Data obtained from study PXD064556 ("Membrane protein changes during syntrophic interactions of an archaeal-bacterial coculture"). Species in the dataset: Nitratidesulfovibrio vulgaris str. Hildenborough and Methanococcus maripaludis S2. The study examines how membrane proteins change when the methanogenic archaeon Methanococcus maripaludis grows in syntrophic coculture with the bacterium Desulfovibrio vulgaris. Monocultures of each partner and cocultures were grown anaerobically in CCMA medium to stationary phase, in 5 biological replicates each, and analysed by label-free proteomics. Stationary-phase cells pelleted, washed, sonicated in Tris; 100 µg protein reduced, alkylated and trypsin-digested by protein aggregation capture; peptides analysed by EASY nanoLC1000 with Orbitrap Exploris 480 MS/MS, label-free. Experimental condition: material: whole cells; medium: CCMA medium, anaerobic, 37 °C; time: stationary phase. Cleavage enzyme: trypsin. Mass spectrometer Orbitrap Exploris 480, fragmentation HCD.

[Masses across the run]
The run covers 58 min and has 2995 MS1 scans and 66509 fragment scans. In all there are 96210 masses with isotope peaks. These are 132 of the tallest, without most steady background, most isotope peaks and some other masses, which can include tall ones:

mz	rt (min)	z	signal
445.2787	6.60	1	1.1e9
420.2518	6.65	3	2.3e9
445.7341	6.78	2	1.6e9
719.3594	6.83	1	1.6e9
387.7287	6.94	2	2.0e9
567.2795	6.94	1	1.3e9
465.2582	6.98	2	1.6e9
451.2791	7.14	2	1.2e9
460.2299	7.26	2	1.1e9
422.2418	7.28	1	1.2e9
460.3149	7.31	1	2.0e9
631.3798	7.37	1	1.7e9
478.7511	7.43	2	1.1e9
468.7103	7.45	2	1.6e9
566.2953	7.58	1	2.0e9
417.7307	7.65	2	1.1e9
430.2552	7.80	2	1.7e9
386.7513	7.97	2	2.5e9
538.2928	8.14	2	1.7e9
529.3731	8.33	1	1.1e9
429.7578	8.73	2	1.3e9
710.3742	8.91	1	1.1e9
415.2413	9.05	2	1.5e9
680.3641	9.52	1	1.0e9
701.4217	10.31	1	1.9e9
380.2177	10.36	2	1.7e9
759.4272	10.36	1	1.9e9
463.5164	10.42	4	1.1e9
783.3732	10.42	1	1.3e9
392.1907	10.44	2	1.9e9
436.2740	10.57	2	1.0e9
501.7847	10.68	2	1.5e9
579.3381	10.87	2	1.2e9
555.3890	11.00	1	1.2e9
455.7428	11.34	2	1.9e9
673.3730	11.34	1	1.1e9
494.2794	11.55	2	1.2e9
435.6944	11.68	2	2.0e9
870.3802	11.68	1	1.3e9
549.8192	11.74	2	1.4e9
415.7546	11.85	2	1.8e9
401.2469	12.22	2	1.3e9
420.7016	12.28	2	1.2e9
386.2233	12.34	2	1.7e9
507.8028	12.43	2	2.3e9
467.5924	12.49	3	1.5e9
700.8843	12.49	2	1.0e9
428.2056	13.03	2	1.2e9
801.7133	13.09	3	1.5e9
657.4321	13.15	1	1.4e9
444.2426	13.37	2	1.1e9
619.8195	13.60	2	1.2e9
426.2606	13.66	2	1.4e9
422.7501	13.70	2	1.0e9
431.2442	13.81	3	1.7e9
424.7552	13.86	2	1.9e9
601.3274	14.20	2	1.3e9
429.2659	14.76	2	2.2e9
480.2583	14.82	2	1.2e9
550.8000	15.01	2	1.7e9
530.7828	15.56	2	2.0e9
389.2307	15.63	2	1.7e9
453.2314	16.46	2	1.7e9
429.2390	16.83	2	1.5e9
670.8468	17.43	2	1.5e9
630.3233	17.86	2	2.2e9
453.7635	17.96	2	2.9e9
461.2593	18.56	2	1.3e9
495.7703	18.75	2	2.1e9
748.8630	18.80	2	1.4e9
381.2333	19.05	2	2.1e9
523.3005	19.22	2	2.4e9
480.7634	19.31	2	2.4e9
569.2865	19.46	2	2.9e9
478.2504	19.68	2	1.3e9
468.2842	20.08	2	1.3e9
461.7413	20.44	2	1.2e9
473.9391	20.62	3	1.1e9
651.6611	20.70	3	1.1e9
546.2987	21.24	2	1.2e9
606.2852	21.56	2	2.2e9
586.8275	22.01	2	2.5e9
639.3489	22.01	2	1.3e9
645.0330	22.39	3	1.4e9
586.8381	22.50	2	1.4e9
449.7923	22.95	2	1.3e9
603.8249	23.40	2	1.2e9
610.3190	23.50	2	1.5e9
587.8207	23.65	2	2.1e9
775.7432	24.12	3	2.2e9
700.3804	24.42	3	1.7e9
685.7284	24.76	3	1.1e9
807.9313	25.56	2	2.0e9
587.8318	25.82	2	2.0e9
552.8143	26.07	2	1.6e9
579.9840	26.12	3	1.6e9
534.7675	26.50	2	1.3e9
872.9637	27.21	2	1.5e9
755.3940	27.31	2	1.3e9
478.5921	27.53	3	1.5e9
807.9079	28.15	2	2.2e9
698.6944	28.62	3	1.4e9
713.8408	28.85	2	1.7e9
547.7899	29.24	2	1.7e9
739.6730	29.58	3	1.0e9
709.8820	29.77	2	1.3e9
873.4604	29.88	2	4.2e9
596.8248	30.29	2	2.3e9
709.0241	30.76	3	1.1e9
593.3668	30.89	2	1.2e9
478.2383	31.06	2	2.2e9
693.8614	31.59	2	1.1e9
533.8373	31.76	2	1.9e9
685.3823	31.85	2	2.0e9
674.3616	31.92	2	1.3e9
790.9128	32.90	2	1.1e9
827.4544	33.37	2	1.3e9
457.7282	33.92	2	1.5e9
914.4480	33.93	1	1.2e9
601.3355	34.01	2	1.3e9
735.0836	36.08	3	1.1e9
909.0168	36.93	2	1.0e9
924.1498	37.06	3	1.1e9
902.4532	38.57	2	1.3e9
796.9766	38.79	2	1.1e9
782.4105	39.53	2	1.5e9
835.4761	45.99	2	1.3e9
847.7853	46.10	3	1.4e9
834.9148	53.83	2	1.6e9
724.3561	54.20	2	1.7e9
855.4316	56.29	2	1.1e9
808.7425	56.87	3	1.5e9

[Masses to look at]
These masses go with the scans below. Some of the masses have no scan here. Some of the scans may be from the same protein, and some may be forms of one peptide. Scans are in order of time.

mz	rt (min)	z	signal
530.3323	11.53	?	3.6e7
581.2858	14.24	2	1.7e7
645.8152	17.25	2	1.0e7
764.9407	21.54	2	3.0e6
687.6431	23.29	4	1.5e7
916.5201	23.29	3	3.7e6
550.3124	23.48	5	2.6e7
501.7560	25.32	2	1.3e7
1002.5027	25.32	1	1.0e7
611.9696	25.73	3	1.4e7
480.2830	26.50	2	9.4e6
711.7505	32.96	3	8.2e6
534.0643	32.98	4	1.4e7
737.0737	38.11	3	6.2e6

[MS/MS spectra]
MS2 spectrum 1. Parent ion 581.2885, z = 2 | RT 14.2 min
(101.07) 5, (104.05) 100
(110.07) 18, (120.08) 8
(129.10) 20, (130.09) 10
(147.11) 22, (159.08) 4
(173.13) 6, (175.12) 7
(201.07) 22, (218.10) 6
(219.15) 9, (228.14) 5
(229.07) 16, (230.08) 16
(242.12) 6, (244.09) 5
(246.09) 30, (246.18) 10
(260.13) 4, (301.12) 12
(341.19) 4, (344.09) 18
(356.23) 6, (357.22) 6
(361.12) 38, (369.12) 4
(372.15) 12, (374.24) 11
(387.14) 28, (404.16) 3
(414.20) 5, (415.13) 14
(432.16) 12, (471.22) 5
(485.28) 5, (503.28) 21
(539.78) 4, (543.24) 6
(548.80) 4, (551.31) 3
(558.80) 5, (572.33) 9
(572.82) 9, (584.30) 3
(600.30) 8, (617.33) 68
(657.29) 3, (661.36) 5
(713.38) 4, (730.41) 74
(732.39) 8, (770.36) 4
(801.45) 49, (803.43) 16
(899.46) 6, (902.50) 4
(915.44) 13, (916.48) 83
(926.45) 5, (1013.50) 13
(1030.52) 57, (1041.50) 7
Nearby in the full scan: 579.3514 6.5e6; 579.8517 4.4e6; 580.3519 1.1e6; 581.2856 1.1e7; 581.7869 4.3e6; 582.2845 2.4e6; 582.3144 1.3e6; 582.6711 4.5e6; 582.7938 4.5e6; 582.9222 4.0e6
Candidate peptides: {"MNDALNEQVK": "99%"}
Protein: Ferritin (DVU_1568, Q72BR6, Nitratidesulfovibrio vulgaris)
Peak labels: 104.05 is imm. M | 916.48 is y8 | 730.41 is y6 | 617.33 is y5 | 1030.52 is y9 | 801.45 is y7 | 361.12 is b3 | 246.09 is b2 | 147.11 is y1 | 503.28 is y4 | 129.10 is y1-H2O | 344.09 is b3-NH3 | 229.07 is b2-NH3 | 230.08 is internal ND | 415.13 is b4-NH3 | 1013.50 is y9-NH3 | 301.12 is internal NDA | 372.15 is internal NEQ | 432.16 is b4 | 374.24 is y3 | 130.09 is y1-NH3 | 246.18 is y2 | 600.30 is y5-NH3 | 218.10 is a2 | 356.23 is y3-H2O | 414.20 is internal NDAL | 471.22 is internal NEQV | 485.28 is y4-H2O | 228.14 is internal LN | 244.09 is internal NE | 101.07 is imm. Q | 713.38 is y6-NH3 | 404.16 is a4
Further peaks fit a co-eluting peptide: SATVAASIEQGK/2 at m/z 581.31, with 159.08 is b2 | 260.13 is b3 | 661.36 is y6 | 732.39 is y7 | 803.43 is y8 | 902.50 is y9

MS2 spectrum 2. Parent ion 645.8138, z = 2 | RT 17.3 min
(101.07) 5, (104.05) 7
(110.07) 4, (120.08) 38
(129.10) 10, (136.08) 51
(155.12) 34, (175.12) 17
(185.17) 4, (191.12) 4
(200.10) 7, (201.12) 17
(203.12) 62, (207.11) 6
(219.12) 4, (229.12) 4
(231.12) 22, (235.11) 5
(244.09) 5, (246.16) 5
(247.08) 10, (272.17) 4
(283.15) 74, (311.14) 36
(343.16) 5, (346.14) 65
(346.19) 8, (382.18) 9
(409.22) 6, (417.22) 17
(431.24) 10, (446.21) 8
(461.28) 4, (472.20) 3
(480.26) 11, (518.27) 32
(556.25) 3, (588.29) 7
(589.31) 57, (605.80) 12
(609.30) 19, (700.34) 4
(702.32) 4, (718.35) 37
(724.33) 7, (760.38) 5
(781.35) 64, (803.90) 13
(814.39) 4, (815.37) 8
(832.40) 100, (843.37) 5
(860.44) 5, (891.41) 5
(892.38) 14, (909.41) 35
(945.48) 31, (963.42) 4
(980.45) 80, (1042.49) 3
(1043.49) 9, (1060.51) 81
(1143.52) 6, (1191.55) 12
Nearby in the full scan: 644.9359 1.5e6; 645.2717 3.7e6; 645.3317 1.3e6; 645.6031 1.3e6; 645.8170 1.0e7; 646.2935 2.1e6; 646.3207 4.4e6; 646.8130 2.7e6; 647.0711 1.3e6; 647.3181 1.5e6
Candidate peptides: {"VMDINEATAGNR": "99%"}
Protein: Ech hydrogenase, subunit EchE, putative (DVU_0430, Q72EY8, Nitratidesulfovibrio vulgaris)
Peak labels: 832.40 is y8 | 1060.51 is y10 | 346.14 is b3 | 203.12 is a2 | 589.31 is y6 | 718.35 is y7 | 518.27 is y5 | 945.48 is y9 | 231.12 is b2 | 201.12 is internal DI-CO | 175.12 is y1 | 417.22 is y4 | 1191.55 is y11 | 247.08 is internal MD | 1043.49 is y10-NH3 | 346.19 is y3 | 815.37 is y8-NH3 | 104.05 is imm. M | 244.09 is internal NE | 343.16 is internal DIN | 814.39 is y8-H2O | 700.34 is y7-H2O | 229.12 is internal DI | 702.32 is b6 | 556.25 is b5-NH3 | 1042.49 is y10-H2O
Further peaks fit a co-eluting peptide: FYAQGDEAYAR/2 at m/z 645.79, with 246.16 is y2 | 311.14 is b2 | 382.18 is b3 | 409.22 is y3 | 480.26 is y4 | 609.30 is y5 | 724.33 is y6 | 781.35 is y7 | 909.41 is y8 | 980.45 is y9 | 1143.52 is y10

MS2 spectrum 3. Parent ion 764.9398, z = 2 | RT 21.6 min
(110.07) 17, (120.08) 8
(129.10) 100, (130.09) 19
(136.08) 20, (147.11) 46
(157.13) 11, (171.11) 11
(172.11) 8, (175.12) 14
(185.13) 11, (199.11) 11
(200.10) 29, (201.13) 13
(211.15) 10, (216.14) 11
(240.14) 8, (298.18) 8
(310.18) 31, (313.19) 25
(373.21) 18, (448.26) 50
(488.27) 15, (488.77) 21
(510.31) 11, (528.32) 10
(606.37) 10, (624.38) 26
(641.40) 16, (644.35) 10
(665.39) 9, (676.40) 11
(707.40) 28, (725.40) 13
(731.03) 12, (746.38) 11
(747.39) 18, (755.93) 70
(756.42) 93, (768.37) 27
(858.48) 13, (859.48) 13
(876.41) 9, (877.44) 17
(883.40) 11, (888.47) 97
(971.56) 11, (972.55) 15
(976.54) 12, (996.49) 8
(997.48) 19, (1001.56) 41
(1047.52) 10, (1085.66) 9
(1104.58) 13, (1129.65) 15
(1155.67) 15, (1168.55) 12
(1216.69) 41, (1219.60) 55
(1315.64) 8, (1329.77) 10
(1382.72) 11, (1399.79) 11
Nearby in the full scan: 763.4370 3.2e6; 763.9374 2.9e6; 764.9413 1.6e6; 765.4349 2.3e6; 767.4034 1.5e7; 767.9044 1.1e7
Candidate peptides: {"QAISKLPDTELSVK": "99%"}
Protein: Ech hydrogenase, subunit EchE, putative (DVU_0430, Q72EY8, Nitratidesulfovibrio vulgaris)
Peak labels: 129.10 is y1-H2O | 888.47 is y8 | 756.42 is precursor-NH3 2+ | 755.93 is precursor-H2O 2+ | 147.11 is y1 | 1001.56 is y9 | 1216.69 is y11 | 200.10 is b2 | 624.38 is b6-NH3 | 313.19 is b3 | 130.09 is y1-NH3 | 641.40 is b6 | 1129.65 is y10 | 201.13 is internal IS | 676.40 is y6 | 157.13 is internal AI-CO | 510.31 is b5-H2O | 216.14 is internal SK | 185.13 is internal AI | 528.32 is b5 | 1329.77 is y12 | 211.15 is internal LP | 665.39 is y12 2+ | 172.11 is a2

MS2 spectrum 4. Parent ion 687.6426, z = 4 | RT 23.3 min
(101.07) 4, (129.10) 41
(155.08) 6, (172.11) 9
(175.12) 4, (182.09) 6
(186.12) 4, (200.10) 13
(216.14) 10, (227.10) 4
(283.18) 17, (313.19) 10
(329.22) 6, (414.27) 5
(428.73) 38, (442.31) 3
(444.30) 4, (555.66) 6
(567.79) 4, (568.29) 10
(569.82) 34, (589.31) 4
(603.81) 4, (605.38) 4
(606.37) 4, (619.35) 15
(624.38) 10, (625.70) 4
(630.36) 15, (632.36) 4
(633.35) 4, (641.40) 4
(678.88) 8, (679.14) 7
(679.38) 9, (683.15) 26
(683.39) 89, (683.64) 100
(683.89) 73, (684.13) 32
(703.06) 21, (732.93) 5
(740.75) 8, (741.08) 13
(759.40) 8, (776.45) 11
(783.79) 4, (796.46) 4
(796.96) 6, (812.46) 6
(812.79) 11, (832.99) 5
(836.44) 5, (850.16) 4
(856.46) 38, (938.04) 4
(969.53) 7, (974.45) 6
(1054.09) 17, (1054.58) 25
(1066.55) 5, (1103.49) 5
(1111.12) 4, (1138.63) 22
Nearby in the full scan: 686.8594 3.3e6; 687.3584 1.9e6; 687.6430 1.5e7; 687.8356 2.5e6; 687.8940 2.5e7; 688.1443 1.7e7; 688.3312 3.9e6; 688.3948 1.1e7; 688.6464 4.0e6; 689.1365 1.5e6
Compared with scan 3, the neutral mass is about 1218.68 Da heavier. Shared peaks include that scan's b2, b3 and b6.
Candidate peptides: {"QAISKLPDTELSVKVPGKPEGEVVAR": "99%"}
Protein: Ech hydrogenase, subunit EchE, putative (DVU_0430, Q72EY8, Nitratidesulfovibrio vulgaris)
Peak labels: 428.73 is y8 2+ | 856.46 is y8 | 569.82 is y11 2+ | 1054.58 is y20 2+ M+1 | 1138.63 is y11 | 703.06 is y20 3+ | 283.18 is internal PGK | 1054.09 is y20 2+ | 630.36 is y6 | 619.35 is y12 2+ | 200.10 is b2 | 741.08 is y21 3+ M+1 | 812.79 is y23 3+ M+1 | 776.45 is y15 2+ | 313.19 is b3 | 624.38 is b6-NH3 | 216.14 is internal SK | 172.11 is a2 | 759.40 is y7 | 740.75 is y21 3+ | 329.22 is internal ISK | 812.46 is y23 3+ | 555.66 is y16 3+ | 155.08 is internal PG | 182.09 is b2-H2O | 796.96 is b15-NH3 2+ | 832.99 is y16 2+ | 1066.55 is b10-NH3 | 732.93 is y14 2+ | 414.27 is internal SVKV | 101.07 is a1 | 175.12 is y1 | 186.12 is internal GK | 938.04 is b18-NH3 2+ | 641.40 is b6 | 850.16 is y24 3+ | 633.35 is b12-H2O 2+ | 796.46 is b15-H2O 2+ | 444.30 is y4 | 632.36 is y18 3+ | 227.10 is internal PE | 442.31 is internal ISKL

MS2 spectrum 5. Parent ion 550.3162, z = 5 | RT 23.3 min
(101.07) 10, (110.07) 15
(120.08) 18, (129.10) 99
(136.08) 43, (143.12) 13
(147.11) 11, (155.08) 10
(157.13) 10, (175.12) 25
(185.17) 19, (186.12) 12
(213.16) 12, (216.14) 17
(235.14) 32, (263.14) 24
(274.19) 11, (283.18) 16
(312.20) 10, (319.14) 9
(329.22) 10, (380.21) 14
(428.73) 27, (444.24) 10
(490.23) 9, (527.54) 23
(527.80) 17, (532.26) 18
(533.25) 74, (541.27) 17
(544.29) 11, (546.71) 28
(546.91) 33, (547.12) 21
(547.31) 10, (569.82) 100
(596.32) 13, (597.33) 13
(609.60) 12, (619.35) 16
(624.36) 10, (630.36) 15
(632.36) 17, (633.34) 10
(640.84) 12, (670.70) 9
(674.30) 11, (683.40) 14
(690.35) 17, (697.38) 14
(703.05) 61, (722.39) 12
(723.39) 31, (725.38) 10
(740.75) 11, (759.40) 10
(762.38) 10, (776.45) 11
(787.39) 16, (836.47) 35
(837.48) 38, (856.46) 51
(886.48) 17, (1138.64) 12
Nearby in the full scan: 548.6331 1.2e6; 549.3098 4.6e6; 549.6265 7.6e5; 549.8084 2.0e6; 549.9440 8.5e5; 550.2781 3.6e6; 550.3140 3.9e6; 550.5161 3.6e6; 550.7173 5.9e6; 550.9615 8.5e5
Same neutral mass as scan 4, at another charge and at about the same time. Shared peaks include that scan's y8 2+, y11, y11 2+, y12 2+, y15 2+, y18 3+, y20 3+ and y21 3+.
Candidate peptides: {"QAISKLPDTELSVKVPGKPEGEVVAR": "90%"}
Protein: Ech hydrogenase, subunit EchE, putative (DVU_0430, Q72EY8, Nitratidesulfovibrio vulgaris)
Peak labels: 569.82 is y11 2+ | 703.05 is y20 3+ | 856.46 is y8 | 546.91 is precursor-NH3 5+ | 546.71 is precursor-H2O 5+ | 428.73 is y8 2+ | 175.12 is y1 | 547.12 is precursor-NH3 5+ M+1 | 632.36 is y18 3+ | 619.35 is y12 2+ | 283.18 is internal PGK | 630.36 is y6 | 683.40 is y13 2+ | 380.21 is y11 3+ | 1138.64 is y11 | 776.45 is y15 2+ | 740.75 is y21 3+ | 547.31 is precursor-NH3 5+ M+2 | 759.40 is y7 | 633.34 is b12-H2O 2+ | 329.22 is internal ISK | 312.20 is b6-H2O 2+ | 101.07 is a1 | 670.70 is y19 3+

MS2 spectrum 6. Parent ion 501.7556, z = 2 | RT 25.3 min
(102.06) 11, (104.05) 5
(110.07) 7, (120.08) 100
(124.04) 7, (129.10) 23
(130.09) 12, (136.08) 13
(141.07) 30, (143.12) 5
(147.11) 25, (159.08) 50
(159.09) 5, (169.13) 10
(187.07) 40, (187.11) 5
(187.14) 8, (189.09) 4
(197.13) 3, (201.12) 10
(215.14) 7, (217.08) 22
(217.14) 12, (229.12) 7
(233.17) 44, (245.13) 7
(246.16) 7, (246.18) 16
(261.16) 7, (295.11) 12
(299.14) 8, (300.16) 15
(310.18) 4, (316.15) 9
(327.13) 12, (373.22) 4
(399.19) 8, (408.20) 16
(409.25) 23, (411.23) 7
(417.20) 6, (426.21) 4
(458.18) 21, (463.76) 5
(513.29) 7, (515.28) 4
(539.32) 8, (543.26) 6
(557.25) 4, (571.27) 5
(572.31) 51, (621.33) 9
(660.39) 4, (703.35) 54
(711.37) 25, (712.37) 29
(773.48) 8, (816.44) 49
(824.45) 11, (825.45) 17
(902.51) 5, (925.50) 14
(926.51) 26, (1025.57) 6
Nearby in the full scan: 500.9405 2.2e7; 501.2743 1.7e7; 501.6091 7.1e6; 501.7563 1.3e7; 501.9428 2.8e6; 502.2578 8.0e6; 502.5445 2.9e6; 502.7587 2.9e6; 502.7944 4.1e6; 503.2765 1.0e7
Candidate peptides: {"GELMYYVK": "99%"}
Protein: Ech hydrogenase, subunit EchE, putative (DVU_0430, Q72EY8, Nitratidesulfovibrio vulgaris)
Peak labels: 703.35 is y5 | 572.31 is y4 | 159.08 is a2 | 816.44 is y6 | 187.07 is b2 | 147.11 is y1 | 409.25 is y3 | 129.10 is y1-H2O | 458.18 is internal MYY | 246.18 is y2 | 408.20 is internal LMY | 300.16 is b3 | 136.08 is imm. Y | 130.09 is y1-NH3 | 102.06 is imm. E | 104.05 is imm. M | 426.21 is internal YYV | 557.25 is internal MYYV
Further peaks fit a co-eluting peptide: FLTDVTIGDKTYK/3 at m/z 500.94, with 261.16 is b2 | 310.18 is y2 | 411.23 is y3 | 539.32 is y4 | 711.37 is y6 | 824.45 is y7 | 925.50 is y8

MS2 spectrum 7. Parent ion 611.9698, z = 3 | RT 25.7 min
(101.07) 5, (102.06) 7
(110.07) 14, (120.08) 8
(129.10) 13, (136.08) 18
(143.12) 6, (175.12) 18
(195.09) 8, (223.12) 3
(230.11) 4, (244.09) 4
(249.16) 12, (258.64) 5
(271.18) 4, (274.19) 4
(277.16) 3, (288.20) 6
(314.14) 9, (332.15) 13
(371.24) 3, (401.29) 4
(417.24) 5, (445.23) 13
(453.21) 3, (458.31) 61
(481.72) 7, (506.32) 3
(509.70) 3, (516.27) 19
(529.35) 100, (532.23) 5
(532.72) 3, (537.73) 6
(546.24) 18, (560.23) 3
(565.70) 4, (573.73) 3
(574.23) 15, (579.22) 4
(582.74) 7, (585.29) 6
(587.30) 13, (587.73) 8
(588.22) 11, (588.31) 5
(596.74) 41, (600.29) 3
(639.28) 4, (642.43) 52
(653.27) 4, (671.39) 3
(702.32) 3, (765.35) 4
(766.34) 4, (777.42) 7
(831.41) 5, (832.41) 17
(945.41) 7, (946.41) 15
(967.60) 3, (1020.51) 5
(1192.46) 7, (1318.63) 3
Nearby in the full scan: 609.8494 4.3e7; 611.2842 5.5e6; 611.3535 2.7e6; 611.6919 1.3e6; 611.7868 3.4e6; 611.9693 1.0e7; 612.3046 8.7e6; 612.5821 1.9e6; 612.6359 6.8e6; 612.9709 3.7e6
Candidate peptides: no reliable match

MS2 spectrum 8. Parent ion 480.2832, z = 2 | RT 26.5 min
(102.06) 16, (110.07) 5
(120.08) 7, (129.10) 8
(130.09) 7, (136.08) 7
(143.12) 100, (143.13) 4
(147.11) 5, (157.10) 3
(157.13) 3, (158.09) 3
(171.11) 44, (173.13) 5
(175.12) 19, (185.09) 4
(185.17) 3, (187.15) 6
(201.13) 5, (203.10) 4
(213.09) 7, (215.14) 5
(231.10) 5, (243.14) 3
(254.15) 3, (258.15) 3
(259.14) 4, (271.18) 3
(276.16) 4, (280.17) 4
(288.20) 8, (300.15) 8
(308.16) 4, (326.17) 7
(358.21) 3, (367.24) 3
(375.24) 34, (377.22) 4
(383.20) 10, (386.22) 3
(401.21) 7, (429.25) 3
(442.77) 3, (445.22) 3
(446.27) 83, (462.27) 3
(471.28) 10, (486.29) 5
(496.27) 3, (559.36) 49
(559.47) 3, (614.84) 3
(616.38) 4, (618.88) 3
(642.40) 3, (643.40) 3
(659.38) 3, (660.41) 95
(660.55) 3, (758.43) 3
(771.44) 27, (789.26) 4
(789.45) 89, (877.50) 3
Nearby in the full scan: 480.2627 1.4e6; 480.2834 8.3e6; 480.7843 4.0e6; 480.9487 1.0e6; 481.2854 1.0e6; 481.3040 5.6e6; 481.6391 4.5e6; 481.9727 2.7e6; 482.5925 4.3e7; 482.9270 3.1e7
Candidate peptides: {"GLETLASIR": "99%"}
Protein: Ech hydrogenase, subunit EchE, putative (DVU_0430, Q72EY8, Nitratidesulfovibrio vulgaris)
Peak labels: 143.12 is a2 | 660.41 is y6 | 789.45 is y7 | 446.27 is y4 | 559.36 is y5 | 171.11 is b2 | 375.24 is y3 | 771.44 is y7-H2O | 175.12 is y1 | 102.06 is imm. E | 471.28 is precursor-H2O 2+ | 383.20 is b4-H2O | 288.20 is y2 | 300.15 is b3 | 213.09 is internal ET-H2O | 401.21 is b4 | 187.15 is internal TL-CO | 173.13 is internal SI-CO | 215.14 is internal TL | 231.10 is internal ET | 201.13 is internal SI | 203.10 is internal ET-CO | 358.21 is y3-NH3 | 271.18 is y2-NH3 | 642.40 is y6-H2O | 243.14 is internal LE | 442.77 is y8-H2O 2+ | 496.27 is b5-H2O | 386.22 is y7-H2O 2+ | 158.09 is y1-NH3 | 429.25 is y4-NH3

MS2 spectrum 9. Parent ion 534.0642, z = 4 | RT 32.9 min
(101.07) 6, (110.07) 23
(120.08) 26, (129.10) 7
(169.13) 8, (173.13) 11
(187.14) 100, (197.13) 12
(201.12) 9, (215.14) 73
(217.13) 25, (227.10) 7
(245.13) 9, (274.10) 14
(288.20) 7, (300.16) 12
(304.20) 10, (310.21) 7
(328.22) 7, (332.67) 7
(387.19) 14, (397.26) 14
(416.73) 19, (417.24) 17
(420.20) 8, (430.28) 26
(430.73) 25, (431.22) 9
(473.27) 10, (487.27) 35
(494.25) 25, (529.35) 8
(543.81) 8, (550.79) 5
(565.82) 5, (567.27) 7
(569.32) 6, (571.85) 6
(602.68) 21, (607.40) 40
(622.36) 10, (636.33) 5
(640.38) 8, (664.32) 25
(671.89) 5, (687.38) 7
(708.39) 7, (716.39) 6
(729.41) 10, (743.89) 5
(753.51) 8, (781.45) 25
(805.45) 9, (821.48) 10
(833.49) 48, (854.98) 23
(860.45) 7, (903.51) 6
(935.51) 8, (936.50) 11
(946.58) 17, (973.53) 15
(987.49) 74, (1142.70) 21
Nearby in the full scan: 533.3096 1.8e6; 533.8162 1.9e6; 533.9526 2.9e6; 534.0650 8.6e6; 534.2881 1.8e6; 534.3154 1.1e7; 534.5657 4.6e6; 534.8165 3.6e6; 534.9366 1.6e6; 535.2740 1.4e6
Candidate peptides: {"TIIPFGPQHPVLPEPLHLK": "99%"}
Protein: Ech hydrogenase, subunit EchE, putative (DVU_0430, Q72EY8, Nitratidesulfovibrio vulgaris)
Peak labels: 187.14 is a2 | 215.14 is b2 | 833.49 is y7 | 607.40 is y5 | 487.27 is b9-H2O 2+ | 120.08 is imm. F | 664.32 is internal PFGPQH | 217.13 is internal PF-CO | 781.45 is y14 2+ | 854.98 is y15 2+ | 110.07 is imm. H | 602.68 is y16 3+ | 1142.70 is y10 | 946.58 is y8 | 973.53 is b9-H2O | 397.26 is y3 | 197.13 is b2-H2O | 304.20 is y5 2+ | 245.13 is internal PF | 420.20 is internal GPQH | 640.38 is y11 2+ | 687.38 is internal PEPLHL | 227.10 is internal PE | 310.21 is b3-H2O | 129.10 is y1-H2O | 328.22 is b3 | 903.51 is y16 2+ | 101.07 is imm. Q | 571.85 is y10 2+

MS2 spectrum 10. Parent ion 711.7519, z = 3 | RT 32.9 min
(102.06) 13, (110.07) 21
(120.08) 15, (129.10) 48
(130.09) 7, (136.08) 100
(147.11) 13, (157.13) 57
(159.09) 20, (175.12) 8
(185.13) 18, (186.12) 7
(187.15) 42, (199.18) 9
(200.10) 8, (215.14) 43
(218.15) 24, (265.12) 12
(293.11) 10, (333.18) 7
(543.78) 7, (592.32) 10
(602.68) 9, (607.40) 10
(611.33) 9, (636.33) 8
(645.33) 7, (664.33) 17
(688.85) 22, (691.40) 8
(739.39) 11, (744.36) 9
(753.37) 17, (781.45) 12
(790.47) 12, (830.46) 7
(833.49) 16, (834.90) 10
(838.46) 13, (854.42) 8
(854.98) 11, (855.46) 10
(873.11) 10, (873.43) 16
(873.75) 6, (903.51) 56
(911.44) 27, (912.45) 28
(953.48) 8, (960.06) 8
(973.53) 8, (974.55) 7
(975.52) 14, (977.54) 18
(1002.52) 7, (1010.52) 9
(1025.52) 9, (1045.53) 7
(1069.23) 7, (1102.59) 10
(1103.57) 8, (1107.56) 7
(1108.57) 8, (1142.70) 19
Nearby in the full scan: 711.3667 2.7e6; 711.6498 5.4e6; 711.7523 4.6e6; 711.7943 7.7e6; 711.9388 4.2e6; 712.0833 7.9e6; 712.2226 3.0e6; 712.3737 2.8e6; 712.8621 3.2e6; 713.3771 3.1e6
The same neutral mass as scan 9, at another charge and at about the same time. Recurring here: scan 9's b2, y5, y7, y10, y14 2+, y15 2+, y16 2+ and y16 3+.
Candidate peptides: {"TIIPFGPQHPVLPEPLHLK": "90%"}
Protein: Ech hydrogenase, subunit EchE, putative (DVU_0430, Q72EY8, Nitratidesulfovibrio vulgaris)
Peak labels: 903.51 is y16 2+ | 129.10 is y1-H2O | 215.14 is b2 | 187.15 is a2 | 110.07 is imm. H | 1142.70 is y10 | 664.33 is internal PFGPQH | 833.49 is y7 | 120.08 is imm. F | 102.06 is imm. E | 147.11 is y1 | 781.45 is y14 2+ | 854.98 is y15 2+ | 607.40 is y5 | 602.68 is y16 3+ | 973.53 is b9-H2O | 960.06 is y17 2+ | 130.09 is y1-NH3
Further peaks fit a co-eluting peptide: AQTLMTHGAPVIGDGAAFFAR/3 at m/z 711.03, with 175.12 is y1 | 200.10 is b2 | 611.33 is y5 | 739.39 is y7 | 854.42 is y8 | 911.44 is b9 | 1107.56 is b11

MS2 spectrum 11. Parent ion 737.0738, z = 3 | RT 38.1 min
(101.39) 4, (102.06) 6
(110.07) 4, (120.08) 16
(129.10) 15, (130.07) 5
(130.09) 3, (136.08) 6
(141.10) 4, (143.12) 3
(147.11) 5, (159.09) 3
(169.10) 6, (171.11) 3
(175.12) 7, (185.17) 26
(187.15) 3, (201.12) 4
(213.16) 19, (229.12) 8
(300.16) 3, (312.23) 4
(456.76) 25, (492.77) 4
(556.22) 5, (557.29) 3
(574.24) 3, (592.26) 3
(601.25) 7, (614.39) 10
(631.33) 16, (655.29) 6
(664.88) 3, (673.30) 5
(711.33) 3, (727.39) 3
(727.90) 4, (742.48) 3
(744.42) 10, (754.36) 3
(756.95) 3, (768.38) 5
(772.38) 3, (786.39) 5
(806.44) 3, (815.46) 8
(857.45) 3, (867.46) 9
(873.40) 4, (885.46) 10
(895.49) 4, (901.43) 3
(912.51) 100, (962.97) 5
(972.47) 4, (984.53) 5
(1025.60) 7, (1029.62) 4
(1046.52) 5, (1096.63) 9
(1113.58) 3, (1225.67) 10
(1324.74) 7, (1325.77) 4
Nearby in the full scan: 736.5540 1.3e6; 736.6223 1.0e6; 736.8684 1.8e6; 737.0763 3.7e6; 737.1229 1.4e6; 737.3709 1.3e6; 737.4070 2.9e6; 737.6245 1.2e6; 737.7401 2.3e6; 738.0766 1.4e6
Candidate peptides: {"LVVEDETVVEAIPALGYVHR": "99%"}
Protein: Ech hydrogenase, subunit EchE, putative (DVU_0430, Q72EY8, Nitratidesulfovibrio vulgaris)
Peak labels: 912.51 is y8 | 185.17 is a2 | 456.76 is y8 2+ | 213.16 is b2 | 631.33 is y5 | 1225.67 is y11 | 885.46 is b8 | 744.42 is y6 | 1096.63 is y10 | 867.46 is b8-H2O | 229.12 is internal VE | 815.46 is y7 | 1324.74 is y12 | 1025.60 is y9 | 175.12 is y1 | 102.06 is imm. E | 169.10 is internal PA | 136.08 is imm. Y | 984.53 is b9 | 786.39 is b7 | 768.38 is b7-H2O | 201.12 is internal TV | 141.10 is internal PA-CO | 895.49 is y8-NH3 | 110.07 is imm. H | 312.23 is b3 | 1113.58 is b10 | 171.11 is internal LG | 143.12 is internal LG-CO | 300.16 is internal VEA | 727.39 is y6-NH3

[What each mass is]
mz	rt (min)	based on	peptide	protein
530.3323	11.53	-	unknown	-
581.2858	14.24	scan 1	MNDALNEQVK	Ferritin (Q72BR6)
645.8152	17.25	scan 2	VMDINEATAGNR	Ech hydrogenase, subunit EchE, putative (Q72EY8)
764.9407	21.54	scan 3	QAISKLPDTELSVK	Ech hydrogenase, subunit EchE, putative (Q72EY8)
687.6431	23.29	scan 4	QAISKLPDTELSVKVPGKPEGEVVAR	Ech hydrogenase, subunit EchE, putative (Q72EY8)
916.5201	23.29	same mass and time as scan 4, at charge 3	QAISKLPDTELSVKVPGKPEGEVVAR	Ech hydrogenase, subunit EchE, putative (Q72EY8)
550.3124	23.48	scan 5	QAISKLPDTELSVKVPGKPEGEVVAR	Ech hydrogenase, subunit EchE, putative (Q72EY8)
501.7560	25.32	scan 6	GELMYYVK	Ech hydrogenase, subunit EchE, putative (Q72EY8)
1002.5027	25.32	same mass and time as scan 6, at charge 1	GELMYYVK	Ech hydrogenase, subunit EchE, putative (Q72EY8)
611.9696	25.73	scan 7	unknown	-
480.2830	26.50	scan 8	GLETLASIR	Ech hydrogenase, subunit EchE, putative (Q72EY8)
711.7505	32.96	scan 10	TIIPFGPQHPVLPEPLHLK	Ech hydrogenase, subunit EchE, putative (Q72EY8)
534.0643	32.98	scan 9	TIIPFGPQHPVLPEPLHLK	Ech hydrogenase, subunit EchE, putative (Q72EY8)
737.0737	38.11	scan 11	LVVEDETVVEAIPALGYVHR	Ech hydrogenase, subunit EchE, putative (Q72EY8)

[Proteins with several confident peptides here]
- Scans 2, 3, 4, 5, 6, 8, 9, 10 and 11: 7 peptides of Ech hydrogenase, subunit EchE, putative (DVU_0430, Q72EY8, Nitratidesulfovibrio vulgaris). These scans cover residues 4-51, 134-145, 269-294 and 300-307 of its 358 residues.